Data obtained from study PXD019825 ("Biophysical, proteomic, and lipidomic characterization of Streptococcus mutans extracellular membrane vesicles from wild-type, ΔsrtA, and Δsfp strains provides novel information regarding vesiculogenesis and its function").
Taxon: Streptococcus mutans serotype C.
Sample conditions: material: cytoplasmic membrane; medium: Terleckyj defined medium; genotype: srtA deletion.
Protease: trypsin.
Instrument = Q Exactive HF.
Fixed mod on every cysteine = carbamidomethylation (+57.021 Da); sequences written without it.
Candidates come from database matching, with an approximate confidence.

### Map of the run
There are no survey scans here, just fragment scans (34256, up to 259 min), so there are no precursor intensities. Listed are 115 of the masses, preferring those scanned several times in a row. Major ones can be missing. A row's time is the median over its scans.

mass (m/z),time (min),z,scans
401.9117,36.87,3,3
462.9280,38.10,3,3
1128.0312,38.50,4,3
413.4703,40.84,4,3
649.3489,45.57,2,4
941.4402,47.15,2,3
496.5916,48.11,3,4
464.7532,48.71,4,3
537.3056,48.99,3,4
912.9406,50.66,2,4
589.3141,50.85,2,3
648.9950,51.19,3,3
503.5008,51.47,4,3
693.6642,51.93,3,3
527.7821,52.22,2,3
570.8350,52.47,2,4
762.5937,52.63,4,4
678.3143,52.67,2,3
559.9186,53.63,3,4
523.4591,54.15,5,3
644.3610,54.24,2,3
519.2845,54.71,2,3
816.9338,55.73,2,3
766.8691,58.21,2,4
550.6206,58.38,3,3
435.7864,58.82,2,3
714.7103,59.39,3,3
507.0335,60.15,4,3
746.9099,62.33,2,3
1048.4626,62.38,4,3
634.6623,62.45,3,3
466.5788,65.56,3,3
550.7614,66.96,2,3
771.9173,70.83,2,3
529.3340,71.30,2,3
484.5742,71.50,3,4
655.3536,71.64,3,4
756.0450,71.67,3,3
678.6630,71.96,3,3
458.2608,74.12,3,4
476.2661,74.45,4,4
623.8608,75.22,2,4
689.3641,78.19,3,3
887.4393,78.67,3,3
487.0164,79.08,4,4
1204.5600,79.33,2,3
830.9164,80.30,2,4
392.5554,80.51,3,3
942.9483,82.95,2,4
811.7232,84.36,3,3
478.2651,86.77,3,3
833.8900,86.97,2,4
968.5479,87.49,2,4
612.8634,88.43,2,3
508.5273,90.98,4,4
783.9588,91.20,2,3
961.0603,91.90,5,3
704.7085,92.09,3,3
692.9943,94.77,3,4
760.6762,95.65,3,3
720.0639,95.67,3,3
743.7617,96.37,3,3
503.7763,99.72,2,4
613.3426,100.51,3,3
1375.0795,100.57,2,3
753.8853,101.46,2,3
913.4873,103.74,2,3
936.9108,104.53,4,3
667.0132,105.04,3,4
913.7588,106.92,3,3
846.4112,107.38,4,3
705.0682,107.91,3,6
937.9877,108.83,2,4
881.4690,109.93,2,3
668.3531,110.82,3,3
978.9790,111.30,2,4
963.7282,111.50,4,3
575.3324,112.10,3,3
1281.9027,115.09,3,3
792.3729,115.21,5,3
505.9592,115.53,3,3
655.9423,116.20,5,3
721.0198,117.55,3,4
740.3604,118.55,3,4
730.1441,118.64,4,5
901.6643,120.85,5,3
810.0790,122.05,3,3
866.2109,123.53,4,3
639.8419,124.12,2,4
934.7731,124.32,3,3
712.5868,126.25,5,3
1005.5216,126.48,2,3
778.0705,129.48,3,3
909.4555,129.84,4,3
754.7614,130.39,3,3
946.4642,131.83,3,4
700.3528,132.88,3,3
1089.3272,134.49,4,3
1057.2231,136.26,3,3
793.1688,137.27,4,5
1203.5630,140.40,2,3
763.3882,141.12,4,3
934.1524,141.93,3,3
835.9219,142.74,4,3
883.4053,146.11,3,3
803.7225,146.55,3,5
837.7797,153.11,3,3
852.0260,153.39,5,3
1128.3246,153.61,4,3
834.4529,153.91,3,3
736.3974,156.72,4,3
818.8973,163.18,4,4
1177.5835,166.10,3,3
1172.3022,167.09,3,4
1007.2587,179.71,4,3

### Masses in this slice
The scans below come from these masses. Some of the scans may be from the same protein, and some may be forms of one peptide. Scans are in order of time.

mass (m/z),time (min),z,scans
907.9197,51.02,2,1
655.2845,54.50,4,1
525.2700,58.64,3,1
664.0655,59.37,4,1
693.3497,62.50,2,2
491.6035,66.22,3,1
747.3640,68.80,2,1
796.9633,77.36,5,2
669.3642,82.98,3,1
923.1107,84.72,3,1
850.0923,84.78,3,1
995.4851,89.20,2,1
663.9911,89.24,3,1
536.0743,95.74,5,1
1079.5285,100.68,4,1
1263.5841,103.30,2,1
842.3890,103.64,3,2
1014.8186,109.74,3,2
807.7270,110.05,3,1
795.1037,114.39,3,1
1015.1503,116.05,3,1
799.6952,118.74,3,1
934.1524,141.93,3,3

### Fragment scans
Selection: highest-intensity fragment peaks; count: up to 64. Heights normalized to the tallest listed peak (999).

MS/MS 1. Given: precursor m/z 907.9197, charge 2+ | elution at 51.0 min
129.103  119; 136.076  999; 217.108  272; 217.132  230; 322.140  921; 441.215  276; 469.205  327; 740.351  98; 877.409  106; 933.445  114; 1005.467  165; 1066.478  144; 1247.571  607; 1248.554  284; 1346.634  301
Proposed peptide: TGYFVGNAAGHSDKLDY
Chance of being right: 0.90
From: Mid-cell-anchored protein Z (mapZ, Q8DVK9)
Peaks accounted for:
129.103  119 <?>; 136.076  999 <immonium Y>; 217.108  272 <?>; 217.132  230 <?>; 322.140  921 <b3>; 441.215  276 <a4>; 469.205  327 <b4>; 740.351  98 <y6>; 877.409  106 <y7>; 933.445  114 <?>; 1005.467  165 <y9>; 1066.478  144 <?>; 1247.571  607 <y12>; 1248.554  284 <?>; 1346.634  301 <y13>

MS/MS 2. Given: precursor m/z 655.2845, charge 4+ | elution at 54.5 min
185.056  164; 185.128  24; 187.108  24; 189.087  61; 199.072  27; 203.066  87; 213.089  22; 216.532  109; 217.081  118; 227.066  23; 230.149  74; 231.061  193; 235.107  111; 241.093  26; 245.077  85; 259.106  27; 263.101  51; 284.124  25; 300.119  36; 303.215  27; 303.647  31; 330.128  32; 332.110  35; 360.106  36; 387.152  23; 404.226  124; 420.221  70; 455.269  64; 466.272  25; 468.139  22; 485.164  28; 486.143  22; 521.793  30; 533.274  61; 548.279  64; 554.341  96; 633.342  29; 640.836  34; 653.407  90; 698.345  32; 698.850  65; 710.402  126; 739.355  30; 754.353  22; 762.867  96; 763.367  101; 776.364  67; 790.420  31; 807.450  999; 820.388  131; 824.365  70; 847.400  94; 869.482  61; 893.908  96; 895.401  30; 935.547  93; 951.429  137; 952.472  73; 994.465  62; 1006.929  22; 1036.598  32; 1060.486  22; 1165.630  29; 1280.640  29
Proposed peptide: DDVGNSEDFDEDDETKPPFYKR
Chance of being right: 0.99
From: Mid-cell-anchored protein Z (mapZ, Q8DVK9)
Peaks accounted for:
185.056  164 <?>; 185.128  24 <?>; 187.108  24 <?>; 189.087  61 <int(SE-CO)>; 199.072  27 <int(SE-H2O)>; 203.066  87 <a2>; 213.089  22 <?>; 216.532  109 <?>; 217.081  118 <int(SE)>; 227.066  23 <int(ED-H2O)>; 230.149  74 <int(TK)>; 231.061  193 <b2>; 235.107  111 <int(DF-CO)>; 241.093  26 <?>; 245.077  85 <int(ED)>; 259.106  27 <?>; 263.101  51 <int(DF)>; 284.124  25 <?>; 300.119  36 <?>; 303.215  27 <y2>; 303.647  31 <?>; 330.128  32 <b3>; 332.110  35 <int(SED)>; 360.106  36 <int(DED)>; 387.152  23 <b4>; 404.226  124 <y6²⁺>; 420.221  70 <?>; 455.269  64 <?>; 466.272  25 <y3>; 468.139  22 <?>; 485.164  28 <?>; 486.143  22 <?>; 521.793  30 <?>; 533.274  61 <?>; 548.279  64 <?>; 554.341  96 <?>; 633.342  29 <int(PPFYK)>; 640.836  34 <y10²⁺>; 653.407  90 <?>; 698.345  32 <y11²⁺>; 698.850  65 <?>; 710.402  126 <y5>; 739.355  30 <?>; 754.353  22 <y12-NH3²⁺>; 762.867  96 <y12²⁺>; 763.367  101 <y12²⁺ M+1>; 776.364  67 <?>; 790.420  31 <y6-NH3>; 807.450  999 <y6>; 820.388  131 <y13²⁺>; 824.365  70 <?>; 847.400  94 <?>; 869.482  61 <?>; 893.908  96 <y14²⁺>; 895.401  30 <?>; 935.547  93 <y7>; 951.429  137 <y15²⁺>; 952.472  73 <?>; 994.465  62 <?>; 1006.929  22 <y16-H2O²⁺>; 1036.598  32 <y8>; 1060.486  22 <?>; 1165.630  29 <y9>; 1280.640  29 <y10>

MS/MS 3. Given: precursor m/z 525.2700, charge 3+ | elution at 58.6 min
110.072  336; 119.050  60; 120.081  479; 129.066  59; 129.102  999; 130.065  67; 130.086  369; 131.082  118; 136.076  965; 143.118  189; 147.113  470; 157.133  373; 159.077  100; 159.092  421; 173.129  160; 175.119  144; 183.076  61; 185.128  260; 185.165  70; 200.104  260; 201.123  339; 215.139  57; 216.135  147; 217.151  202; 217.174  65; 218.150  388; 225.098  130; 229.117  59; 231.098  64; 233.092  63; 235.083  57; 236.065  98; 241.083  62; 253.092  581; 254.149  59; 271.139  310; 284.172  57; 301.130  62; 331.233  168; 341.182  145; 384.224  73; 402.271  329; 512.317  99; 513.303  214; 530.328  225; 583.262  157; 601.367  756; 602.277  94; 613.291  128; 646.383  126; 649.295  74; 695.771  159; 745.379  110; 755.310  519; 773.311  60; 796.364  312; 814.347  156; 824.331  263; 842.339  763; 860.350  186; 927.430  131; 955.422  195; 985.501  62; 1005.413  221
Proposed peptide: EEWRGDSLAQALAK
Chance of being right: 0.99
From: 5'-nucleotidase C-terminal domain-containing protein (IGS65_002255, A0AAX1K3E7)
Peaks accounted for:
110.072  336 <?>; 119.050  60 <?>; 120.081  479 <?>; 129.066  59 <?>; 129.102  999 <y1-H2O>; 130.065  67 <?>; 130.086  369 <y1-NH3>; 131.082  118 <?>; 136.076  965 <?>; 143.118  189 <?>; 147.113  470 <y1>; 157.133  373 <int(LA-CO)>; 159.077  100 <?>; 159.092  421 <immonium W>; 173.129  160 <?>; 175.119  144 <?>; 183.076  61 <?>; 185.128  260 <int(LA)>; 185.165  70 <?>; 200.104  260 <int(AQ)>; 201.123  339 <y2-NH3>; 215.139  57 <?>; 216.135  147 <?>; 217.151  202 <?>; 217.174  65 <?>; 218.150  388 <y2>; 225.098  130 <?>; 229.117  59 <?>; 231.098  64 <a2>; 233.092  63 <?>; 235.083  57 <?>; 236.065  98 <?>; 241.083  62 <b2-H2O>; 253.092  581 <?>; 254.149  59 <?>; 271.139  310 <int(AQA)>; 284.172  57 <?>; 301.130  62 <?>; 331.233  168 <y3>; 341.182  145 <?>; 384.224  73 <int(LAQA)>; 402.271  329 <y4>; 512.317  99 <?>; 513.303  214 <y5-NH3>; 530.328  225 <y5>; 583.262  157 <b4-H2O>; 601.367  756 <y6>; 602.277  94 <?>; 613.291  128 <?>; 646.383  126 <?>; 649.295  74 <?>; 695.771  159 <?>; 745.379  110 <?>; 755.310  519 <b6-H2O>; 773.311  60 <?>; 796.364  312 <?>; 814.347  156 <?>; 824.331  263 <?>; 842.339  763 <b7-H2O>; 860.350  186 <b7>; 927.430  131 <?>; 955.422  195 <b8-H2O>; 985.501  62 <?>; 1005.413  221 <?>

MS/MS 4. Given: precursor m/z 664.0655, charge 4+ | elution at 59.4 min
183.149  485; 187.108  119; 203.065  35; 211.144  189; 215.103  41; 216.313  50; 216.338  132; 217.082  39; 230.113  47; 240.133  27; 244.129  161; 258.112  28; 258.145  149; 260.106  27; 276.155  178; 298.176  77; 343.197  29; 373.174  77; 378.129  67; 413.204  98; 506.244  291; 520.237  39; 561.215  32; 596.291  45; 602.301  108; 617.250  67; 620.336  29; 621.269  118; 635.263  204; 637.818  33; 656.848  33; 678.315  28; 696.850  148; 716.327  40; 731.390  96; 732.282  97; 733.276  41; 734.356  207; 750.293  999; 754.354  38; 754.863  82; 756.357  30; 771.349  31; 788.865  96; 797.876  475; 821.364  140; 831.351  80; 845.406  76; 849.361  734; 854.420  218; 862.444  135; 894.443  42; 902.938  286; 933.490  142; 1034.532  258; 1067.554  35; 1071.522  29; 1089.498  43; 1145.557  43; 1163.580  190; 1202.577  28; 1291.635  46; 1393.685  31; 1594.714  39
Proposed peptide: KDEFDDVPLSDTQETAKLDTEEK
Chance of being right: 0.99
From: Mid-cell-anchored protein Z (mapZ, Q8DVK9)
Peaks accounted for:
183.149  485 <int(PL-CO)>; 187.108  119 <int(DV-CO)>; 203.065  35 <int(SD)>; 211.144  189 <int(PL)>; 215.103  41 <int(DV)>; 216.313  50 <?>; 216.338  132 <?>; 217.082  39 <int(DT)>; 230.113  47 <int(TQ)>; 240.133  27 <?>; 244.129  161 <b2>; 258.112  28 <?>; 258.145  149 <y2-H2O>; 260.106  27 <?>; 276.155  178 <y2>; 298.176  77 <int(PLS)>; 343.197  29 <?>; 373.174  77 <b3>; 378.129  67 <int(FDD)>; 413.204  98 <int(PLSD)>; 506.244  291 <y4>; 520.237  39 <b4>; 561.215  32 <?>; 596.291  45 <?>; 602.301  108 <y16³⁺>; 617.250  67 <b5-H2O>; 620.336  29 <?>; 621.269  118 <y5>; 635.263  204 <b5>; 637.818  33 <y11-NH3²⁺>; 656.848  33 <?>; 678.315  28 <?>; 696.850  148 <y12²⁺>; 716.327  40 <?>; 731.390  96 <?>; 732.282  97 <b6-H2O>; 733.276  41 <b6-NH3>; 734.356  207 <y6>; 750.293  999 <b6>; 754.354  38 <y13²⁺>; 754.863  82 <?>; 756.357  30 <?>; 771.349  31 <?>; 788.865  96 <y14-H2O²⁺>; 797.876  475 <y14²⁺>; 821.364  140 <a7>; 831.351  80 <b7-H2O>; 845.406  76 <y15-H2O²⁺>; 849.361  734 <b7>; 854.420  218 <y15²⁺>; 862.444  135 <y7>; 894.443  42 <y16-NH3²⁺>; 902.938  286 <y16²⁺>; 933.490  142 <y8>; 1034.532  258 <y9>; 1067.554  35 <?>; 1071.522  29 <?>; 1089.498  43 <?>; 1145.557  43 <y10-H2O>; 1163.580  190 <y10>; 1202.577  28 <?>; 1291.635  46 <y11>; 1393.685  31 <?>; 1594.714  39 <y14>

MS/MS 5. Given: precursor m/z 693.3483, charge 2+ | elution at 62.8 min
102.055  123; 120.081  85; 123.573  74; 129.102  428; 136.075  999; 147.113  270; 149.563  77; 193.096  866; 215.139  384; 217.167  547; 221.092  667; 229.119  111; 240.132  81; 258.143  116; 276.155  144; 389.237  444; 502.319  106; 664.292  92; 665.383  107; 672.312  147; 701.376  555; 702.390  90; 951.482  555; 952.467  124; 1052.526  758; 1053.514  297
Proposed peptide: GYITGNDYILEK
Chance of being right: 0.99
From: Mid-cell-anchored protein Z (mapZ, Q8DVK9)
Peaks accounted for:
102.055  123 <immonium E>; 120.081  85 <?>; 123.573  74 <?>; 129.102  428 <y1-H2O>; 136.075  999 <immonium Y>; 147.113  270 <y1>; 149.563  77 <?>; 193.096  866 <a2>; 215.139  384 <int(IT)>; 217.167  547 <?>; 221.092  667 <b2>; 229.119  111 <?>; 240.132  81 <?>; 258.143  116 <y2-H2O>; 276.155  144 <y2>; 389.237  444 <y3>; 502.319  106 <y4>; 664.292  92 <?>; 665.383  107 <y5>; 672.312  147 <?>; 701.376  555 <?>; 702.390  90 <?>; 951.482  555 <y8>; 952.467  124 <?>; 1052.526  758 <y9>; 1053.514  297 <?>

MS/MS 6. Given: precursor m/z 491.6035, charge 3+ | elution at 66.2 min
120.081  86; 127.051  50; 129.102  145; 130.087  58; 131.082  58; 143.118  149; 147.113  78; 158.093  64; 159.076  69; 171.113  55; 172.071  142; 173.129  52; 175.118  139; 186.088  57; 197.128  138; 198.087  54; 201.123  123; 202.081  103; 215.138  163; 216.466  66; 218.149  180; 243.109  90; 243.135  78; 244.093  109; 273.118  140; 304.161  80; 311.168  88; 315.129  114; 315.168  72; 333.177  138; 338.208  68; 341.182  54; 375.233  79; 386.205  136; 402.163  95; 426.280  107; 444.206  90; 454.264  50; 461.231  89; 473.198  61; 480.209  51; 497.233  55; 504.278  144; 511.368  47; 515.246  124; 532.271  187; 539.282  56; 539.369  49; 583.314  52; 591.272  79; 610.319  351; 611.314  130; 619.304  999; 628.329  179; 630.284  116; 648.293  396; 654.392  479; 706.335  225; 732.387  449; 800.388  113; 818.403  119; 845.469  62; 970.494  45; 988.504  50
Proposed peptide: EILSNALISAQDAK
Chance of being right: 0.99
From: 5'-nucleotidase C-terminal domain-containing protein (IGS65_002255, A0AAX1K3E7)
Peaks accounted for:
120.081  86 <?>; 127.051  50 <?>; 129.102  145 <y1-H2O>; 130.087  58 <y1-NH3>; 131.082  58 <int(SA-CO)>; 143.118  149 <?>; 147.113  78 <y1>; 158.093  64 <int(NA-CO)>; 159.076  69 <int(SA)>; 171.113  55 <?>; 172.071  142 <?>; 173.129  52 <?>; 175.118  139 <?>; 186.088  57 <int(NA)>; 197.128  138 <?>; 198.087  54 <?>; 201.123  123 <y2-NH3>; 202.081  103 <int(SN)>; 215.138  163 <a2>; 216.466  66 <?>; 218.149  180 <y2>; 243.109  90 <?>; 243.135  78 <b2>; 244.093  109 <int(QD)>; 273.118  140 <int(SNA)>; 304.161  80 <?>; 311.168  88 <?>; 315.129  114 <int(AQD)>; 315.168  72 <y3-H2O>; 333.177  138 <y3>; 338.208  68 <b3-H2O>; 341.182  54 <?>; 375.233  79 <?>; 386.205  136 <int(LSNA)>; 402.163  95 <int(SAQD)>; 426.280  107 <?>; 444.206  90 <y4-NH3>; 454.264  50 <?>; 461.231  89 <y4>; 473.198  61 <?>; 480.209  51 <?>; 497.233  55 <?>; 504.278  144 <?>; 511.368  47 <?>; 515.246  124 <y5-NH3>; 532.271  187 <y5>; 539.282  56 <b5-H2O>; 539.369  49 <?>; 583.314  52 <?>; 591.272  79 <?>; 610.319  351 <b6-H2O>; 611.314  130 <?>; 619.304  999 <y6>; 628.329  179 <b6>; 630.284  116 <?>; 648.293  396 <?>; 654.392  479 <?>; 706.335  225 <?>; 732.387  449 <y7>; 800.388  113 <?>; 818.403  119 <?>; 845.469  62 <y8>; 970.494  45 <?>; 988.504  50 <?>
Further peaks fit a co-eluting peptide: GNALMGIGIGTGEER (3+, m/z 492.25): b2 172.07, y1 175.12, b3 243.11, y2 304.16, y5 591.27, y6 648.29, y8 818.40, y10 988.50

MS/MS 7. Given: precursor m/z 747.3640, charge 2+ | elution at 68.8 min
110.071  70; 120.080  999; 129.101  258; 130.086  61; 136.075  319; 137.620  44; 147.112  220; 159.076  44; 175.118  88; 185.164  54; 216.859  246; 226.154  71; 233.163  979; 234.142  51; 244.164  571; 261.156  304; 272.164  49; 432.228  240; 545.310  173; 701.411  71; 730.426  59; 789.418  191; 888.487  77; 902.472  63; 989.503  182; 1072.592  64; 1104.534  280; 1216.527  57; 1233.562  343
Proposed peptide: FLEDSSNGVIGMPK
Chance of being right: 0.90
From: 5'-nucleotidase C-terminal domain-containing protein (IGS65_002255, A0AAX1K3E7)
Peaks accounted for:
110.071  70 <?>; 120.080  999 <immonium F>; 129.101  258 <y1-H2O>; 130.086  61 <y1-NH3>; 136.075  319 <?>; 137.620  44 <?>; 147.112  220 <y1>; 159.076  44 <?>; 175.118  88 <?>; 185.164  54 <?>; 216.859  246 <?>; 226.154  71 <y2-H2O>; 233.163  979 <a2>; 234.142  51 <?>; 244.164  571 <y2>; 261.156  304 <b2>; 272.164  49 <?>; 432.228  240 <y4>; 545.310  173 <y5>; 701.411  71 <y7>; 730.426  59 <?>; 789.418  191 <?>; 888.487  77 <?>; 902.472  63 <y9>; 989.503  182 <y10>; 1072.592  64 <?>; 1104.534  280 <y11>; 1216.527  57 <?>; 1233.562  343 <y12>

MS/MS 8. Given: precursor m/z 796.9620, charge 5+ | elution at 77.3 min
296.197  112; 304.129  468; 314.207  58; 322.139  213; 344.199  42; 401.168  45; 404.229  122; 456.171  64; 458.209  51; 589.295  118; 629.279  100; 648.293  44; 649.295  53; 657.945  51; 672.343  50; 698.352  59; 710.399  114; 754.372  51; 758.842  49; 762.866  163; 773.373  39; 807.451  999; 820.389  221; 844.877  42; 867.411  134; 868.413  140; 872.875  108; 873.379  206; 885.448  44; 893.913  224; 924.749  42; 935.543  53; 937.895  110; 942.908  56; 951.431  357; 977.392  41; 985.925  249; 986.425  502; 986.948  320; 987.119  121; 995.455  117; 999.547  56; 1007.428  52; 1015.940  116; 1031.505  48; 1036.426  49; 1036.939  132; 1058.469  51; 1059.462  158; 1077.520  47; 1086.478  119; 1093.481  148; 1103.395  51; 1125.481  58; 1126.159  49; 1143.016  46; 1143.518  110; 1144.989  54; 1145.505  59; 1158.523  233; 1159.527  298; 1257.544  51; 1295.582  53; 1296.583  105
Against scan 2, the neutral mass is about 1362.66 Da heavier. The peaks in common include that scan's y6, y6²⁺, y7, y11²⁺, y12²⁺, y13²⁺, y14²⁺ and y15²⁺.
Proposed peptide: SSFLTAPTSDLDKDDVGNSEDFDEDDETKPPFYKR
Chance of being right: 0.90
From: Mid-cell-anchored protein Z (mapZ, Q8DVK9)
Peaks accounted for:
296.197  112 <?>; 304.129  468 <b3-H2O>; 314.207  58 <?>; 322.139  213 <b3>; 344.199  42 <?>; 401.168  45 <int(PTSD)>; 404.229  122 <y6²⁺>; 456.171  64 <?>; 458.209  51 <?>; 589.295  118 <b6-H2O>; 629.279  100 <int(PTSDLD)>; 648.293  44 <?>; 649.295  53 <?>; 657.945  51 <?>; 672.343  50 <?>; 698.352  59 <y11²⁺>; 710.399  114 <y5>; 754.372  51 <y12-NH3²⁺>; 758.842  49 <?>; 762.866  163 <y12²⁺>; 773.373  39 <?>; 807.451  999 <y6>; 820.389  221 <y13²⁺>; 844.877  42 <?>; 867.411  134 <?>; 868.413  140 <?>; 872.875  108 <?>; 873.379  206 <y22³⁺>; 885.448  44 <?>; 893.913  224 <y14²⁺>; 924.749  42 <?>; 935.543  53 <y7>; 937.895  110 <?>; 942.908  56 <y15-NH3²⁺>; 951.431  357 <y15²⁺>; 977.392  41 <?>; 985.925  249 <?>; 986.425  502 <?>; 986.948  320 <?>; 987.119  121 <?>; 995.455  117 <?>; 999.547  56 <?>; 1007.428  52 <y16-NH3²⁺>; 1015.940  116 <y16²⁺>; 1031.505  48 <?>; 1036.426  49 <?>; 1036.939  132 <?>; 1058.469  51 <?>; 1059.462  158 <y17²⁺>; 1077.520  47 <?>; 1086.478  119 <?>; 1093.481  148 <?>; 1103.395  51 <?>; 1125.481  58 <y29³⁺>; 1126.159  49 <?>; 1143.016  46 <?>; 1143.518  110 <?>; 1144.989  54 <y19²⁺>; 1145.505  59 <?>; 1158.523  233 <?>; 1159.527  298 <?>; 1257.544  51 <?>; 1295.582  53 <?>; 1296.583  105 <?>

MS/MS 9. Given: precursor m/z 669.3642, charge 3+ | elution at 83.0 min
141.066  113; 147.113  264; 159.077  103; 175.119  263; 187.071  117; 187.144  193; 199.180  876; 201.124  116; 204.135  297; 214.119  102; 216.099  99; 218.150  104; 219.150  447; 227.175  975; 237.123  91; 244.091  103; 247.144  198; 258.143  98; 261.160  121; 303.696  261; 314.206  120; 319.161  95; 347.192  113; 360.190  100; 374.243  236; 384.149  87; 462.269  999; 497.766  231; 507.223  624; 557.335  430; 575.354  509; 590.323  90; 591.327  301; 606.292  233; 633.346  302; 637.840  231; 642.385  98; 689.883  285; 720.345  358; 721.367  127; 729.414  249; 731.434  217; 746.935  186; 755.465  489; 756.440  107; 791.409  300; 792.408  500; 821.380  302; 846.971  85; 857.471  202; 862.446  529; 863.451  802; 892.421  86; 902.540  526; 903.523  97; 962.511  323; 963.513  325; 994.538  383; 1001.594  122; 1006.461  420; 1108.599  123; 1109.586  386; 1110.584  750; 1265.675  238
Proposed peptide: ADQSLLISALHQTAPLAEK
Chance of being right: 0.90
From: 5'-nucleotidase C-terminal domain-containing protein (IGS65_002255, A0AAX1K3E7)
Peaks accounted for:
141.066  113 <?>; 147.113  264 <y1>; 159.077  103 <a2>; 175.119  263 <?>; 187.071  117 <b2>; 187.144  193 <?>; 199.180  876 <?>; 201.124  116 <?>; 204.135  297 <?>; 214.119  102 <?>; 216.099  99 <?>; 218.150  104 <?>; 219.150  447 <?>; 227.175  975 <?>; 237.123  91 <?>; 244.091  103 <?>; 247.144  198 <?>; 258.143  98 <y2-H2O>; 261.160  121 <?>; 303.696  261 <?>; 314.206  120 <?>; 319.161  95 <?>; 347.192  113 <y3>; 360.190  100 <?>; 374.243  236 <?>; 384.149  87 <b4-H2O>; 462.269  999 <?>; 497.766  231 <y9²⁺>; 507.223  624 <?>; 557.335  430 <?>; 575.354  509 <?>; 590.323  90 <?>; 591.327  301 <?>; 606.292  233 <?>; 633.346  302 <y12²⁺>; 637.840  231 <?>; 642.385  98 <?>; 689.883  285 <?>; 720.345  358 <?>; 721.367  127 <?>; 729.414  249 <y7>; 731.434  217 <?>; 746.935  186 <?>; 755.465  489 <?>; 756.440  107 <?>; 791.409  300 <?>; 792.408  500 <?>; 821.380  302 <?>; 846.971  85 <?>; 857.471  202 <y8>; 862.446  529 <?>; 863.451  802 <?>; 892.421  86 <?>; 902.540  526 <?>; 903.523  97 <?>; 962.511  323 <?>; 963.513  325 <?>; 994.538  383 <y9>; 1001.594  122 <?>; 1006.461  420 <?>; 1108.599  123 <?>; 1109.586  386 <?>; 1110.584  750 <?>; 1265.675  238 <y12>

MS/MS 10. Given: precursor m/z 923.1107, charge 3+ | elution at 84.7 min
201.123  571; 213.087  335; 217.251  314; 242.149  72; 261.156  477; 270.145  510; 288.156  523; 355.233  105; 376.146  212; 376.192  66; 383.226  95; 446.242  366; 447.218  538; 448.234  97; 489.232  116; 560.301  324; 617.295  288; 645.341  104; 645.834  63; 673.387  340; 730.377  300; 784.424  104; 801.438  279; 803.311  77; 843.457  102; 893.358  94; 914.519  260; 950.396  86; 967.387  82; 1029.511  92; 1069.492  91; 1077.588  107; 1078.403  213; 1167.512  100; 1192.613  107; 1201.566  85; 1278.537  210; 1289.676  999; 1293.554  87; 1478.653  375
Proposed peptide: SISISSTKDSDGDGQPDYLQLIADNK
Chance of being right: 0.90
From: 5'-nucleotidase C-terminal domain-containing protein (IGS65_002255, A0AAX1K3E7)
Peaks accounted for:
201.123  571 <b2>; 213.087  335 <int(PD)>; 217.251  314 <?>; 242.149  72 <int(LQ)>; 261.156  477 <y2>; 270.145  510 <b3-H2O>; 288.156  523 <b3>; 355.233  105 <int(LQL)>; 376.146  212 <?>; 376.192  66 <?>; 383.226  95 <b4-H2O>; 446.242  366 <?>; 447.218  538 <y4>; 448.234  97 <?>; 489.232  116 <int(PDYL)>; 560.301  324 <y5>; 617.295  288 <int(PDYLQ)>; 645.341  104 <y11²⁺>; 645.834  63 <?>; 673.387  340 <y6>; 730.377  300 <int(PDYLQL)>; 784.424  104 <y7-NH3>; 801.438  279 <y7>; 803.311  77 <?>; 843.457  102 <?>; 893.358  94 <?>; 914.519  260 <y8>; 950.396  86 <?>; 967.387  82 <?>; 1029.511  92 <?>; 1069.492  91 <?>; 1077.588  107 <y9>; 1078.403  213 <?>; 1167.512  100 <?>; 1192.613  107 <y10>; 1201.566  85 <?>; 1278.537  210 <?>; 1289.676  999 <y11>; 1293.554  87 <?>; 1478.653  375 <b15>

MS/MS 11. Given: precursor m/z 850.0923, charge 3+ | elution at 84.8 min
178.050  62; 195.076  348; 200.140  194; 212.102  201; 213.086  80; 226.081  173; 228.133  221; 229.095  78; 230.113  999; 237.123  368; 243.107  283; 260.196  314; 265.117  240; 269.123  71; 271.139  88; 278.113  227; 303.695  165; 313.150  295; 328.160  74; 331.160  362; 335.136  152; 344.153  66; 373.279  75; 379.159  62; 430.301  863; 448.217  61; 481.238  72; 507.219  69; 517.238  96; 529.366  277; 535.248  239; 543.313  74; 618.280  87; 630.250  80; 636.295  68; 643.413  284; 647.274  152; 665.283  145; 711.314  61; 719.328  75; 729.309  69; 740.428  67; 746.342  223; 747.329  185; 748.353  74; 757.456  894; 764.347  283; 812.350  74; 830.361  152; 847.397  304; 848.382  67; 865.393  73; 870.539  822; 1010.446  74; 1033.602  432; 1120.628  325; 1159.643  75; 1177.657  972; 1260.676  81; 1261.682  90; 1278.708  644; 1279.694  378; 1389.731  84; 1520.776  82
Proposed peptide: TQTYGNVTYNQTGSYLNNVGLIK
Chance of being right: 0.99
From: a variant or close relative of 5'-nucleotidase C-terminal domain-containing protein (IGS65_002255, A0AAX1K3E7)
Peaks accounted for:
178.050  62 <?>; 195.076  348 <?>; 200.140  194 <int(LN-CO)>; 212.102  201 <b2-H2O>; 213.086  80 <b2-NH3>; 226.081  173 <?>; 228.133  221 <int(LN)>; 229.095  78 <?>; 230.113  999 <b2>; 237.123  368 <int(TY-CO)>; 243.107  283 <int(NQ)>; 260.196  314 <y2>; 265.117  240 <int(TY)>; 269.123  71 <?>; 271.139  88 <int(GNV)>; 278.113  227 <int(YN)>; 303.695  165 <?>; 313.150  295 <b3-H2O>; 328.160  74 <int(NNV)>; 331.160  362 <b3>; 335.136  152 <int(YGN)>; 344.153  66 <int(NQT)>; 373.279  75 <y3>; 379.159  62 <int(TYN)>; 430.301  863 <y4>; 448.217  61 <?>; 481.238  72 <?>; 507.219  69 <int(TYNQ)>; 517.238  96 <?>; 529.366  277 <y5>; 535.248  239 <?>; 543.313  74 <?>; 618.280  87 <?>; 630.250  80 <?>; 636.295  68 <?>; 643.413  284 <y6>; 647.274  152 <b6-H2O>; 665.283  145 <b6>; 711.314  61 <?>; 719.328  75 <?>; 729.309  69 <?>; 740.428  67 <y7-NH3>; 746.342  223 <b7-H2O>; 747.329  185 <b7-NH3>; 748.353  74 <?>; 757.456  894 <y7>; 764.347  283 <b7>; 812.350  74 <?>; 830.361  152 <?>; 847.397  304 <b8-H2O>; 848.382  67 <b8-NH3>; 865.393  73 <b8>; 870.539  822 <y8>; 1010.446  74 <b9-H2O>; 1033.602  432 <y9>; 1120.628  325 <y10>; 1159.643  75 <y11-H2O>; 1177.657  972 <y11>; 1260.676  81 <y12-H2O>; 1261.682  90 <y12-NH3>; 1278.708  644 <y12>; 1279.694  378 <?>; 1389.731  84 <y13-NH3>; 1520.776  82 <?>

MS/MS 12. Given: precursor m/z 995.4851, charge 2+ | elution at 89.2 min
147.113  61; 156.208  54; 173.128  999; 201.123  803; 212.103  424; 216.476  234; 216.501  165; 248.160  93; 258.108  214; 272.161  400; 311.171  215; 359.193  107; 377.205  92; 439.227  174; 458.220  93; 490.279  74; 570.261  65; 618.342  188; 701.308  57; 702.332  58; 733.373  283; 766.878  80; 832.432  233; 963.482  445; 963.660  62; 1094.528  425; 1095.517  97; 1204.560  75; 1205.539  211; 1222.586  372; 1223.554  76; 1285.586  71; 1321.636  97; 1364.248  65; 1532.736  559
Proposed peptide: TVAADPNVQMMVDQIETK
Chance of being right: 0.99
From: 5'-nucleotidase C-terminal domain-containing protein (IGS65_002255, A0AAX1K3E7)
Peaks accounted for:
147.113  61 <y1>; 156.208  54 <?>; 173.128  999 <a2>; 201.123  803 <b2>; 212.103  424 <int(PN)>; 216.476  234 <?>; 216.501  165 <?>; 248.160  93 <y2>; 258.108  214 <int(AAD)>; 272.161  400 <b3>; 311.171  215 <int(PNV)>; 359.193  107 <y3-H2O>; 377.205  92 <y3>; 439.227  174 <int(PNVQ)>; 458.220  93 <b5>; 490.279  74 <y4>; 570.261  65 <?>; 618.342  188 <y5>; 701.308  57 <int(PNVQMM)>; 702.332  58 <?>; 733.373  283 <y6>; 766.878  80 <y13²⁺>; 832.432  233 <y7>; 963.482  445 <y8>; 963.660  62 <?>; 1094.528  425 <y9>; 1095.517  97 <?>; 1204.560  75 <y10-H2O>; 1205.539  211 <y10-NH3>; 1222.586  372 <y10>; 1223.554  76 <?>; 1285.586  71 <?>; 1321.636  97 <y11>; 1364.248  65 <?>; 1532.736  559 <y13>

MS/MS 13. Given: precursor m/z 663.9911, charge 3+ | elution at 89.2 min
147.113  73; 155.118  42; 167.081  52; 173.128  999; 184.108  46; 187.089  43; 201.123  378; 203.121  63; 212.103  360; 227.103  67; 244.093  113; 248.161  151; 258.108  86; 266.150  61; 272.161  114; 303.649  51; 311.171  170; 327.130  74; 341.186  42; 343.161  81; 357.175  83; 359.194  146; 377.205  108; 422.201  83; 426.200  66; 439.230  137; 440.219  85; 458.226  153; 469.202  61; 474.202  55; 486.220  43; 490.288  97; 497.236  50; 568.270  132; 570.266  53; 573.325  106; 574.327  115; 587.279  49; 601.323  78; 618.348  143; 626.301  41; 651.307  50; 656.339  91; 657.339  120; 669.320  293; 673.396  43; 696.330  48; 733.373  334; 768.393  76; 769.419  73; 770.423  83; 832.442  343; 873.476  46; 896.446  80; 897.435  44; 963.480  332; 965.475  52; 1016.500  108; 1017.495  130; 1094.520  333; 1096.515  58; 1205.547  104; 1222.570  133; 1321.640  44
The same neutral mass as scan 12, at another charge and at about the same time. The peaks in common include scan 12's y4, y5, y6, y7, y8, y9, y10 and y11.
Proposed peptide: TVAADPNVQMMVDQIETK
Chance of being right: 0.99
From: 5'-nucleotidase C-terminal domain-containing protein (IGS65_002255, A0AAX1K3E7)
Peaks accounted for:
147.113  73 <y1>; 155.118  42 <?>; 167.081  52 <?>; 173.128  999 <a2>; 184.108  46 <int(PN-CO)>; 187.089  43 <?>; 201.123  378 <b2>; 203.121  63 <?>; 212.103  360 <int(PN)>; 227.103  67 <?>; 244.093  113 <int(DQ)>; 248.161  151 <y2>; 258.108  86 <int(AAD)>; 266.150  61 <?>; 272.161  114 <b3>; 303.649  51 <?>; 311.171  170 <int(PNV)>; 327.130  74 <int(DPN)>; 341.186  42 <?>; 343.161  81 <int(VDQ)>; 357.175  83 <int(DQI)>; 359.194  146 <y3-H2O>; 377.205  108 <y3>; 422.201  83 <?>; 426.200  66 <int(DPNV)>; 439.230  137 <int(PNVQ)>; 440.219  85 <b5-H2O>; 458.226  153 <b5>; 469.202  61 <?>; 474.202  55 <int(MVDQ)>; 486.220  43 <int(DQIE)>; 490.288  97 <y4>; 497.236  50 <?>; 568.270  132 <?>; 570.266  53 <?>; 573.325  106 <?>; 574.327  115 <?>; 587.279  49 <?>; 601.323  78 <y5-NH3>; 618.348  143 <y5>; 626.301  41 <?>; 651.307  50 <b7-H2O>; 656.339  91 <?>; 657.339  120 <?>; 669.320  293 <b7>; 673.396  43 <?>; 696.330  48 <?>; 733.373  334 <y6>; 768.393  76 <b8>; 769.419  73 <?>; 770.423  83 <?>; 832.442  343 <y7>; 873.476  46 <?>; 896.446  80 <b9>; 897.435  44 <?>; 963.480  332 <y8>; 965.475  52 <?>; 1016.500  108 <?>; 1017.495  130 <?>; 1094.520  333 <y9>; 1096.515  58 <?>; 1205.547  104 <y10-NH3>; 1222.570  133 <y10>; 1321.640  44 <y11>

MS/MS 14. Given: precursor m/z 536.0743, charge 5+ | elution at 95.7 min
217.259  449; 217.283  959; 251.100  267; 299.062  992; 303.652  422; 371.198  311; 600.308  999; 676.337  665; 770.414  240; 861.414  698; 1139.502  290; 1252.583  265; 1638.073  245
Proposed peptide: VRETNLGNAVADALLDYGQTGFSHK
Chance of being right: 0.90
From: 5'-nucleotidase C-terminal domain-containing protein (IGS65_002255, A0AAX1K3E7)
Peaks accounted for:
217.259  449 <?>; 217.283  959 <?>; 251.100  267 <?>; 299.062  992 <?>; 303.652  422 <?>; 371.198  311 <y3>; 600.308  999 <b5>; 676.337  665 <y6>; 770.414  240 <b7>; 861.414  698 <y8>; 1139.502  290 <y10>; 1252.583  265 <y11>; 1638.073  245 <?>

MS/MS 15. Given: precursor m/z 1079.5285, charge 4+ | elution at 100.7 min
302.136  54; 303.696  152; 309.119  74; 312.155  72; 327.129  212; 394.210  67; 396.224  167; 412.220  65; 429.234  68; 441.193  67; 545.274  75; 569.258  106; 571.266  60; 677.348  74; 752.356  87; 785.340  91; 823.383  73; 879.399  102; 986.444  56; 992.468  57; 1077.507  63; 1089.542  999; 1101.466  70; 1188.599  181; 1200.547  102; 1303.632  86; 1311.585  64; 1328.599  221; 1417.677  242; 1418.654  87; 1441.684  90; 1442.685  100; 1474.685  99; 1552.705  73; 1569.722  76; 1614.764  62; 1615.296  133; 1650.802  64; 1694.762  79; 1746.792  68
Proposed peptide: EQSLEDTIVAPAINPN[+0.9840]QEIWKKDEFDDVPLSDTQETAK
Chance of being right: 0.50
Alternative assignments: EQSLEDTIVAPAINPNQ[+0.9840]EIWKKDEFDDVPLSDTQETAK (prob. 0.20)
From: Mid-cell-anchored protein Z (mapZ, Q8DVK9), if the peptide is right
Peaks accounted for, assuming the first:
302.136  54 <int(ETA)>; 303.696  152 <?>; 309.119  74 <?>; 312.155  72 <int(DVP)>; 327.129  212 <b3-H2O>; 394.210  67 <?>; 396.224  167 <int(PAIN)>; 412.220  65 <?>; 429.234  68 <int(DTIV)>; 441.193  67 <b4-NH3>; 545.274  75 <y10²⁺>; 569.258  106 <b5-H2O>; 571.266  60 <?>; 677.348  74 <y6>; 752.356  87 <?>; 785.340  91 <b7-H2O>; 823.383  73 <?>; 879.399  102 <y8>; 986.444  56 <?>; 992.468  57 <?>; 1077.507  63 <?>; 1089.542  999 <y10>; 1101.466  70 <?>; 1188.599  181 <y11>; 1200.547  102 <?>; 1303.632  86 <y12>; 1311.585  64 <?>; 1328.599  221 <?>; 1417.677  242 <y24²⁺>; 1418.654  87 <y13>; 1441.684  90 <?>; 1442.685  100 <?>; 1474.685  99 <y25²⁺>; 1552.705  73 <?>; 1569.722  76 <?>; 1614.764  62 <?>; 1615.296  133 <y28²⁺>; 1650.802  64 <y29²⁺>; 1694.762  79 <y15>; 1746.792  68 <?>

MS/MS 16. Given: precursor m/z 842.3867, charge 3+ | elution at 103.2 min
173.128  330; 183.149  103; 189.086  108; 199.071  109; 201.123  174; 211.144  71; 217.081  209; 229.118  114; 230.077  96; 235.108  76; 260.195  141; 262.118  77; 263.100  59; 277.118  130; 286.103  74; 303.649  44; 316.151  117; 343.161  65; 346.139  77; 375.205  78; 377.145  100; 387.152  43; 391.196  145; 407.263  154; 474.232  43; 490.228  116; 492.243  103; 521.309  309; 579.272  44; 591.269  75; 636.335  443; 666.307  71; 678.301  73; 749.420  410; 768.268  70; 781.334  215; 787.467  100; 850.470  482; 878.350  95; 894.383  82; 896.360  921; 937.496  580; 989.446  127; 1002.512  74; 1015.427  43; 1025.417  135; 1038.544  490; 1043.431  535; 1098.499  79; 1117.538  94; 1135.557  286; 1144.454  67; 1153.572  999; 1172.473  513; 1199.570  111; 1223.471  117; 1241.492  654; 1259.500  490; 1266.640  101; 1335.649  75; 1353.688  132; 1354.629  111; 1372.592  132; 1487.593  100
Proposed peptide: KFDTSSDDFESIDTSTLDNFIK
Chance of being right: 0.99
From: Mid-cell-anchored protein Z (mapZ, Q8DVK9)
Peaks accounted for:
173.128  330 <int(SI-CO)>; 183.149  103 <?>; 189.086  108 <int(TS)>; 199.071  109 <int(DT-H2O)>; 201.123  174 <int(SI)>; 211.144  71 <?>; 217.081  209 <int(DT)>; 229.118  114 <int(ID)>; 230.077  96 <int(DN)>; 235.108  76 <int(FD-CO)>; 260.195  141 <y2>; 262.118  77 <int(NF)>; 263.100  59 <int(FD)>; 277.118  130 <int(FE)>; 286.103  74 <?>; 303.649  44 <?>; 316.151  117 <int(SID)>; 343.161  65 <int(LDN)>; 346.139  77 <?>; 375.205  78 <int(NFI)>; 377.145  100 <int(DNF)>; 387.152  43 <?>; 391.196  145 <b3>; 407.263  154 <y3>; 474.232  43 <b4-H2O>; 490.228  116 <int(LDNF)>; 492.243  103 <b4>; 521.309  309 <y4>; 579.272  44 <b5>; 591.269  75 <?>; 636.335  443 <y5>; 666.307  71 <b6>; 678.301  73 <?>; 749.420  410 <y6>; 768.268  70 <?>; 781.334  215 <b7>; 787.467  100 <?>; 850.470  482 <y7>; 878.350  95 <b8-H2O>; 894.383  82 <?>; 896.360  921 <b8>; 937.496  580 <y8>; 989.446  127 <?>; 1002.512  74 <?>; 1015.427  43 <a9>; 1025.417  135 <b9-H2O>; 1038.544  490 <y9>; 1043.431  535 <b9>; 1098.499  79 <?>; 1117.538  94 <?>; 1135.557  286 <y10-H2O>; 1144.454  67 <?>; 1153.572  999 <y10>; 1172.473  513 <b10>; 1199.570  111 <?>; 1223.471  117 <?>; 1241.492  654 <b11-H2O>; 1259.500  490 <b11>; 1266.640  101 <y11>; 1335.649  75 <?>; 1353.688  132 <y12>; 1354.629  111 <?>; 1372.592  132 <b12>; 1487.593  100 <b13>

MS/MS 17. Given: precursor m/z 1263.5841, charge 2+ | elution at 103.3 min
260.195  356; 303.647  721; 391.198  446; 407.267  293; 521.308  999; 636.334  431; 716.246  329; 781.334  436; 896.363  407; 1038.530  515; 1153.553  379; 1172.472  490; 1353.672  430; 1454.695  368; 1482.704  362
Proposed peptide: KFDTSSDDFESIDTSTLDNFIK with an M+1 precursor
Chance of being right: 0.99
From: Mid-cell-anchored protein Z (mapZ, Q8DVK9)
Peaks accounted for:
260.195  356 <y2>; 303.647  721 <?>; 391.198  446 <b3>; 407.267  293 <y3>; 521.308  999 <y4>; 636.334  431 <y5>; 716.246  329 <?>; 781.334  436 <b7>; 896.363  407 <b8>; 1038.530  515 <y9>; 1153.553  379 <y10>; 1172.472  490 <b10>; 1353.672  430 <y12>; 1454.695  368 <?>; 1482.704  362 <y13>

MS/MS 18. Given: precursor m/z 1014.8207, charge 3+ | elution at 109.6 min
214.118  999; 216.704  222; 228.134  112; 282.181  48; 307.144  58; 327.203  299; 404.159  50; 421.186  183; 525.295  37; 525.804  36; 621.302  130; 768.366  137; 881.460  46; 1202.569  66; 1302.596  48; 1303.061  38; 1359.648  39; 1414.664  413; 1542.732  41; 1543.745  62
Proposed peptide: VNIINGNGYYNMFKPDGTYLFSINCK
Chance of being right: 0.90
From: Mid-cell-anchored protein Z (mapZ, Q8DVK9)
Peaks accounted for:
214.118  999 <b2>; 216.704  222 <?>; 228.134  112 <int(NI)>; 282.181  48 <?>; 307.144  58 <y2>; 327.203  299 <b3>; 404.159  50 <y3-NH3>; 421.186  183 <y3>; 525.295  37 <?>; 525.804  36 <?>; 621.302  130 <y5>; 768.366  137 <y6>; 881.460  46 <y7>; 1202.569  66 <y10>; 1302.596  48 <?>; 1303.061  38 <?>; 1359.648  39 <b24-H2O²⁺>; 1414.664  413 <y12>; 1542.732  41 <y13>; 1543.745  62 <y13 M+1>

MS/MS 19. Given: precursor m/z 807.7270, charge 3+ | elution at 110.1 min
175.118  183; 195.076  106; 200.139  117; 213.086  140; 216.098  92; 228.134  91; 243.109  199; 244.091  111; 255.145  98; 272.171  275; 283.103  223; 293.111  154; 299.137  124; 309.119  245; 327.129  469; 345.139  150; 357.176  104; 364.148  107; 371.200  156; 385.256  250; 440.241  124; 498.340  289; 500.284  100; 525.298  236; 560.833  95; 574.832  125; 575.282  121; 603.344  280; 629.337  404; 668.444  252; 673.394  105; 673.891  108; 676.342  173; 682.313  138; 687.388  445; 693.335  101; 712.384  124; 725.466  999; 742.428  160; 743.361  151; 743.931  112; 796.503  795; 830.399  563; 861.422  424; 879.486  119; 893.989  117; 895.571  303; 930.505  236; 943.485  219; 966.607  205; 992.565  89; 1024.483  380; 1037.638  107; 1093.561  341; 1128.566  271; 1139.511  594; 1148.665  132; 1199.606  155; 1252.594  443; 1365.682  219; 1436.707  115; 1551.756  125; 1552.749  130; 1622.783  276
Compared with scan 14, this peptide measures about 255.18 Da lighter. Recurring here: that scan's y3, y6, y8, y10 and y11. Shifted by that mass: scan 14's b5 to 345.14 (b3 here).
Proposed peptide: ETNLGNAVADALLDYGQTGFSHK
Chance of being right: 0.99
From: 5'-nucleotidase C-terminal domain-containing protein (IGS65_002255, A0AAX1K3E7)
Peaks accounted for:
175.118  183 <?>; 195.076  106 <?>; 200.139  117 <?>; 213.086  140 <b2-H2O>; 216.098  92 <?>; 228.134  91 <?>; 243.109  199 <int(GNA)>; 244.091  111 <?>; 255.145  98 <?>; 272.171  275 <?>; 283.103  223 <?>; 293.111  154 <?>; 299.137  124 <?>; 309.119  245 <?>; 327.129  469 <b3-H2O>; 345.139  150 <b3>; 357.176  104 <int(AVAD)>; 364.148  107 <?>; 371.200  156 <y3>; 385.256  250 <?>; 440.241  124 <?>; 498.340  289 <?>; 500.284  100 <?>; 525.298  236 <?>; 560.833  95 <?>; 574.832  125 <?>; 575.282  121 <?>; 603.344  280 <?>; 629.337  404 <?>; 668.444  252 <?>; 673.394  105 <?>; 673.891  108 <?>; 676.342  173 <y6>; 682.313  138 <b7-H2O>; 687.388  445 <?>; 693.335  101 <?>; 712.384  124 <?>; 725.466  999 <?>; 742.428  160 <?>; 743.361  151 <?>; 743.931  112 <?>; 796.503  795 <?>; 830.399  563 <?>; 861.422  424 <y8>; 879.486  119 <?>; 893.989  117 <?>; 895.571  303 <?>; 930.505  236 <?>; 943.485  219 <?>; 966.607  205 <?>; 992.565  89 <?>; 1024.483  380 <y9>; 1037.638  107 <?>; 1093.561  341 <?>; 1128.566  271 <?>; 1139.511  594 <y10>; 1148.665  132 <?>; 1199.606  155 <?>; 1252.594  443 <y11>; 1365.682  219 <y12>; 1436.707  115 <y13>; 1551.756  125 <y14>; 1552.749  130 <y14 M+1>; 1622.783  276 <y15>
Further peaks fit a co-eluting peptide: RLFPDIHLGVGPAIQDGFYYDTDNEAGQISNEDLPR (5+, m/z 807.40): y1 175.12, y2 272.17, y3 385.26, y4 500.28, b5 629.34, b6 742.43, y7 830.40, b7 879.49, y8 943.49, b8 992.57, y10 1128.57, y11 1199.61

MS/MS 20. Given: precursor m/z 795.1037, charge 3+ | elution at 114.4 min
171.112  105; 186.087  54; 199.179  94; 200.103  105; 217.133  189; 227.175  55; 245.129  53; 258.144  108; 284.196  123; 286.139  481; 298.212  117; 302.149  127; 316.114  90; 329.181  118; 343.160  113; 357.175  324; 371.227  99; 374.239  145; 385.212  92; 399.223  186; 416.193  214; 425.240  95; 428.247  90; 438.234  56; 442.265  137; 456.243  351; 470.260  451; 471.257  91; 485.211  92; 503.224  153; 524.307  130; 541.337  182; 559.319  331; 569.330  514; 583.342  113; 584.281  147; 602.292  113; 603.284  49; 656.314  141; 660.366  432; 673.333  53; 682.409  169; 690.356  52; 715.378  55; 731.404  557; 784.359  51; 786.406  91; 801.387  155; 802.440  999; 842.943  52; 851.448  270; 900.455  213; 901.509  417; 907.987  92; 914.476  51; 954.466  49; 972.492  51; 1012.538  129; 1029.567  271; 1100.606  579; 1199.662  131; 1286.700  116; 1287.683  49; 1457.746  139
Proposed peptide: GDIIAVLPFGNSVAQVAATGQNIK
Chance of being right: 0.99
From: 5'-nucleotidase C-terminal domain-containing protein (IGS65_002255, A0AAX1K3E7)
Peaks accounted for:
171.112  105 <int(AV)>; 186.087  54 <int(GQ)>; 199.179  94 <int(II-CO)>; 200.103  105 <int(AQ)>; 217.133  189 <int(PF-CO)>; 227.175  55 <int(II)>; 245.129  53 <int(PF)>; 258.144  108 <a3>; 284.196  123 <int(IAV)>; 286.139  481 <b3>; 298.212  117 <int(IIA)>; 302.149  127 <int(PFG)>; 316.114  90 <?>; 329.181  118 <?>; 343.160  113 <?>; 357.175  324 <?>; 371.227  99 <a4>; 374.239  145 <y3>; 385.212  92 <?>; 399.223  186 <b4>; 416.193  214 <int(PFGN)>; 425.240  95 <?>; 428.247  90 <?>; 438.234  56 <?>; 442.265  137 <a5>; 456.243  351 <?>; 470.260  451 <b5>; 471.257  91 <?>; 485.211  92 <?>; 503.224  153 <int(PFGNS)>; 524.307  130 <?>; 541.337  182 <a6>; 559.319  331 <y5>; 569.330  514 <b6>; 583.342  113 <?>; 584.281  147 <?>; 602.292  113 <int(PFGNSV)>; 603.284  49 <?>; 656.314  141 <?>; 660.366  432 <y6>; 673.333  53 <?>; 682.409  169 <b7>; 690.356  52 <?>; 715.378  55 <?>; 731.404  557 <y7>; 784.359  51 <?>; 786.406  91 <?>; 801.387  155 <?>; 802.440  999 <y8>; 842.943  52 <?>; 851.448  270 <y17²⁺>; 900.455  213 <?>; 901.509  417 <y9>; 907.987  92 <y18²⁺>; 914.476  51 <?>; 954.466  49 <?>; 972.492  51 <?>; 1012.538  129 <y10-NH3>; 1029.567  271 <y10>; 1100.606  579 <y11>; 1199.662  131 <y12>; 1286.700  116 <y13>; 1287.683  49 <?>; 1457.746  139 <?>

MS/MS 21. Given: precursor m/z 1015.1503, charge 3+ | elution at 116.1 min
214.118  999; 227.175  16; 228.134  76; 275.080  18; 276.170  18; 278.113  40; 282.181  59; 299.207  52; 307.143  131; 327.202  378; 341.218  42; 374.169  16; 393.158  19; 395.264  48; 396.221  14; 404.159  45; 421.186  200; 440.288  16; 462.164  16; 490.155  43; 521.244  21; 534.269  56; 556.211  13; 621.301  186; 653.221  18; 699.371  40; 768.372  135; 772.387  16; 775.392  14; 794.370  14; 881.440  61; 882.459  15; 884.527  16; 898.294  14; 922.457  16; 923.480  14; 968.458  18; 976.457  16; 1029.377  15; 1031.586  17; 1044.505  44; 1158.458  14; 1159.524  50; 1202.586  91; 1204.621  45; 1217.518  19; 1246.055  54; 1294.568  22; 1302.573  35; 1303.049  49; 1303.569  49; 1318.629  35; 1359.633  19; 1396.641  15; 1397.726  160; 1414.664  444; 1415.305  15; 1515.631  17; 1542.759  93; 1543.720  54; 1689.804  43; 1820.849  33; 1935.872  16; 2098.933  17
Proposed peptide: VNIINGN[+0.9840]GYYNMFKPDGTYLFSINCK
Chance of being right: 0.40
Alternative assignments: VNIIN[+0.9840]GNGYYNMFKPDGTYLFSINCK (prob. 0.40); VNIINGNGYYN[+0.9840]MFKPDGTYLFSINCK (prob. 0.15)
From: Mid-cell-anchored protein Z (mapZ, Q8DVK9)
Peaks accounted for, assuming the first:
214.118  999 <b2>; 227.175  16 <int(II)>; 228.134  76 <int(NI)>; 275.080  18 <int(NC)>; 276.170  18 <int(FK)>; 278.113  40 <int(YN)>; 282.181  59 <?>; 299.207  52 <a3>; 307.143  131 <y2>; 327.202  378 <b3>; 341.218  42 <int(NII)>; 374.169  16 <?>; 393.158  19 <int(NMF)>; 395.264  48 <?>; 396.221  14 <?>; 404.159  45 <y3-NH3>; 421.186  200 <y3>; 440.288  16 <b4>; 462.164  16 <?>; 490.155  43 <?>; 521.244  21 <?>; 534.269  56 <y4>; 556.211  13 <?>; 621.301  186 <y5>; 653.221  18 <?>; 699.371  40 <?>; 768.372  135 <y6>; 772.387  16 <?>; 775.392  14 <?>; 794.370  14 <?>; 881.440  61 <?>; 882.459  15 <?>; 884.527  16 <?>; 898.294  14 <?>; 922.457  16 <?>; 923.480  14 <?>; 968.458  18 <?>; 976.457  16 <?>; 1029.377  15 <?>; 1031.586  17 <?>; 1044.505  44 <?>; 1158.458  14 <?>; 1159.524  50 <y19²⁺>; 1202.586  91 <y10>; 1204.621  45 <?>; 1217.518  19 <?>; 1246.055  54 <?>; 1294.568  22 <?>; 1302.573  35 <y22²⁺>; 1303.049  49 <?>; 1303.569  49 <?>; 1318.629  35 <?>; 1359.633  19 <?>; 1396.641  15 <y12-H2O>; 1397.726  160 <?>; 1414.664  444 <y12>; 1415.305  15 <?>; 1515.631  17 <?>; 1542.759  93 <y13>; 1543.720  54 <?>; 1689.804  43 <?>; 1820.849  33 <?>; 1935.872  16 <?>; 2098.933  17 <?>

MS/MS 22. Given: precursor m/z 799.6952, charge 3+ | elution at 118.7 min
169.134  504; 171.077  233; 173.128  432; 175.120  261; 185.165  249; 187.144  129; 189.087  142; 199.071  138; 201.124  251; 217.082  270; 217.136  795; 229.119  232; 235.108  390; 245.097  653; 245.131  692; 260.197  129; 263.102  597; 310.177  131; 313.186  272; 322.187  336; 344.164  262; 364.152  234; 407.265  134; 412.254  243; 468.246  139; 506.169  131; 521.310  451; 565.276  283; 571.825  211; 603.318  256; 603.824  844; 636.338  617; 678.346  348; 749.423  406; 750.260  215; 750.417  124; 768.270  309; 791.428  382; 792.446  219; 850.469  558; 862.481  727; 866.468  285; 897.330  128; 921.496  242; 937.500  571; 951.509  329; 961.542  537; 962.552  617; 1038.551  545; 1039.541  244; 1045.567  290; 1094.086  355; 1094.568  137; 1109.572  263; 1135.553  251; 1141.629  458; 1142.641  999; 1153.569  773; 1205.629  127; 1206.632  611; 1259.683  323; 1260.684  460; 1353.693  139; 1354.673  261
Relative to scan 16, this peptide measures about 128.07 Da lighter. The peaks in common include that scan's y4, y5, y6, y7, y8, y9, y10 and y12. Shifted by that mass: that scan's b8 to 768.27 (b7 here).
Proposed peptide: FDTSSDDFESIDTSTLDNFIK
Chance of being right: 0.99
From: Mid-cell-anchored protein Z (mapZ, Q8DVK9)
Peaks accounted for:
169.134  504 <?>; 171.077  233 <?>; 173.128  432 <?>; 175.120  261 <?>; 185.165  249 <?>; 187.144  129 <?>; 189.087  142 <?>; 199.071  138 <?>; 201.124  251 <?>; 217.082  270 <?>; 217.136  795 <?>; 229.119  232 <?>; 235.108  390 <a2>; 245.097  653 <b2-H2O>; 245.131  692 <?>; 260.197  129 <y2>; 263.102  597 <b2>; 310.177  131 <?>; 313.186  272 <?>; 322.187  336 <?>; 344.164  262 <?>; 364.152  234 <b3>; 407.265  134 <y3>; 412.254  243 <?>; 468.246  139 <?>; 506.169  131 <?>; 521.310  451 <y4>; 565.276  283 <?>; 571.825  211 <?>; 603.318  256 <?>; 603.824  844 <?>; 636.338  617 <y5>; 678.346  348 <?>; 749.423  406 <y6>; 750.260  215 <b7-H2O>; 750.417  124 <?>; 768.270  309 <b7>; 791.428  382 <?>; 792.446  219 <?>; 850.469  558 <y7>; 862.481  727 <?>; 866.468  285 <?>; 897.330  128 <b8-H2O>; 921.496  242 <?>; 937.500  571 <y8>; 951.509  329 <?>; 961.542  537 <?>; 962.552  617 <?>; 1038.551  545 <y9>; 1039.541  244 <?>; 1045.567  290 <?>; 1094.086  355 <?>; 1094.568  137 <?>; 1109.572  263 <?>; 1135.553  251 <y10-H2O>; 1141.629  458 <?>; 1142.641  999 <?>; 1153.569  773 <y10>; 1205.629  127 <?>; 1206.632  611 <?>; 1259.683  323 <?>; 1260.684  460 <?>; 1353.693  139 <y12>; 1354.673  261 <?>

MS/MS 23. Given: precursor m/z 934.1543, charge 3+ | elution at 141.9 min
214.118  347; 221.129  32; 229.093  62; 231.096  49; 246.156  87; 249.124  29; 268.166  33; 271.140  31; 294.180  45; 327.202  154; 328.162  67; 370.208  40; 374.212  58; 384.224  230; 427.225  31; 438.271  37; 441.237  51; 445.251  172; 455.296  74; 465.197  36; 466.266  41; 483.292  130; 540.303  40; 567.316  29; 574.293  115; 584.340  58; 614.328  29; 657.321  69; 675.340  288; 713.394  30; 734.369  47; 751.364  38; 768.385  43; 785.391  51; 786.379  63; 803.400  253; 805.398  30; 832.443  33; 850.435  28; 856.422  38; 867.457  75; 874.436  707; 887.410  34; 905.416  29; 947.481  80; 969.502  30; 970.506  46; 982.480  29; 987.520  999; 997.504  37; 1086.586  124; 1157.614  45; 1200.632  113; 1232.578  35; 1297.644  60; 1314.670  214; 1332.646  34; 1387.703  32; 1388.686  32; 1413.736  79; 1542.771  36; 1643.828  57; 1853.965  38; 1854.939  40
Proposed peptide: NVLGVTFTDPITEVNNVIAQTEAQAR
Chance of being right: 0.99
From: 5'-nucleotidase C-terminal domain-containing protein (IGS65_002255, A0AAX1K3E7)
Peaks accounted for:
214.118  347 <b2>; 221.129  32 <int(TF-CO)>; 229.093  62 <int(NN)>; 231.096  49 <int(TE)>; 246.156  87 <y2>; 249.124  29 <int(TF)>; 268.166  33 <?>; 271.140  31 <int(AQA)>; 294.180  45 <?>; 327.202  154 <b3>; 328.162  67 <int(VNN)>; 370.208  40 <?>; 374.212  58 <y3>; 384.224  230 <b4>; 427.225  31 <?>; 438.271  37 <?>; 441.237  51 <int(PITE)>; 445.251  172 <y4>; 455.296  74 <a5>; 465.197  36 <int(TFTD)>; 466.266  41 <b5-NH3>; 483.292  130 <b5>; 540.303  40 <int(PITEV)>; 567.316  29 <b6-NH3>; 574.293  115 <y5>; 584.340  58 <b6>; 614.328  29 <?>; 657.321  69 <?>; 675.340  288 <y6>; 713.394  30 <b7-H2O>; 734.369  47 <?>; 751.364  38 <?>; 768.385  43 <?>; 785.391  51 <y7-H2O>; 786.379  63 <y7-NH3>; 803.400  253 <y7>; 805.398  30 <?>; 832.443  33 <?>; 850.435  28 <?>; 856.422  38 <y8-H2O>; 867.457  75 <?>; 874.436  707 <y8>; 887.410  34 <?>; 905.416  29 <?>; 947.481  80 <b9>; 969.502  30 <y9-H2O>; 970.506  46 <?>; 982.480  29 <?>; 987.520  999 <y9>; 997.504  37 <?>; 1086.586  124 <y10>; 1157.614  45 <b11>; 1200.632  113 <y11>; 1232.578  35 <?>; 1297.644  60 <y12-NH3>; 1314.670  214 <y12>; 1332.646  34 <?>; 1387.703  32 <b13>; 1388.686  32 <?>; 1413.736  79 <y13>; 1542.771  36 <y14>; 1643.828  57 <y15>; 1853.965  38 <y17>; 1854.939  40 <?>

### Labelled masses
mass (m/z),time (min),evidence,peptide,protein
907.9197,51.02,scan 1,TGYFVGNAAGHSDKLDY,mapZ
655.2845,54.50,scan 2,DDVGNSEDFDEDDETKPPFYKR,mapZ
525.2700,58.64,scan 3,EEWRGDSLAQALAK,5'-nucleotidase C-terminal domain-containing protein (A0AAX1K3E7)
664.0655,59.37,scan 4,KDEFDDVPLSDTQETAKLDTEEK,mapZ
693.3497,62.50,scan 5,GYITGNDYILEK,mapZ
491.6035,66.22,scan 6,EILSNALISAQDAK,5'-nucleotidase C-terminal domain-containing protein (A0AAX1K3E7)
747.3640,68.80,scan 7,FLEDSSNGVIGMPK,5'-nucleotidase C-terminal domain-containing protein (A0AAX1K3E7)
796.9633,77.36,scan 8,SSFLTAPTSDLDKDDVGNSEDFDEDDETKPPFYKR,mapZ
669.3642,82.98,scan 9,ADQSLLISALHQTAPLAEK,5'-nucleotidase C-terminal domain-containing protein (A0AAX1K3E7)
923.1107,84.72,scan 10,SISISSTKDSDGDGQPDYLQLIADNK,5'-nucleotidase C-terminal domain-containing protein (A0AAX1K3E7)
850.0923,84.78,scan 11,TQTYGNVTYNQTGSYLNNVGLIK,a variant or close relative of 5'-nucleotidase C-terminal domain-containing protein (A0AAX1K3E7)
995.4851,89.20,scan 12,TVAADPNVQMMVDQIETK,5'-nucleotidase C-terminal domain-containing protein (A0AAX1K3E7)
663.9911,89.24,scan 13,TVAADPNVQMMVDQIETK,5'-nucleotidase C-terminal domain-containing protein (A0AAX1K3E7)
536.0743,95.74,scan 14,VRETNLGNAVADALLDYGQTGFSHK,5'-nucleotidase C-terminal domain-containing protein (A0AAX1K3E7)
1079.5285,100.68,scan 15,EQSLEDTIVAPAINPN[+0.9840]QEIWKKDEFDDVPLSDTQETAK (uncertain),"mapZ, if the peptide is right"
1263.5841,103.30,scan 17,KFDTSSDDFESIDTSTLDNFIK with an M+1 precursor,mapZ
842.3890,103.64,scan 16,KFDTSSDDFESIDTSTLDNFIK,mapZ
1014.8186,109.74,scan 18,VNIINGNGYYNMFKPDGTYLFSINCK,mapZ
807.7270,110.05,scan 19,ETNLGNAVADALLDYGQTGFSHK,5'-nucleotidase C-terminal domain-containing protein (A0AAX1K3E7)
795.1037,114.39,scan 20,GDIIAVLPFGNSVAQVAATGQNIK,5'-nucleotidase C-terminal domain-containing protein (A0AAX1K3E7)
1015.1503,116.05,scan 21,VNIINGN[+0.9840]GYYNMFKPDGTYLFSINCK (site uncertain),mapZ
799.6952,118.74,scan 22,FDTSSDDFESIDTSTLDNFIK,mapZ
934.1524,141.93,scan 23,NVLGVTFTDPITEVNNVIAQTEAQAR,5'-nucleotidase C-terminal domain-containing protein (A0AAX1K3E7)

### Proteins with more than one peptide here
- Scans 1, 2, 4, 5, 8, 16, 17, 18, 21 and 22: 8 peptides of Mid-cell-anchored protein Z (mapZ, Q8DVK9). These scans cover residues 39-60, 116-173 and 467-521 of its 521 residues. Scan 15 may belong here too.
- Scans 3, 6, 7, 9, 10, 11, 12, 13, 14, 19, 20 and 23: 11 peptides of 5'-nucleotidase C-terminal domain-containing protein (IGS65_002255, A0AAX1K3E7) or of its close relatives.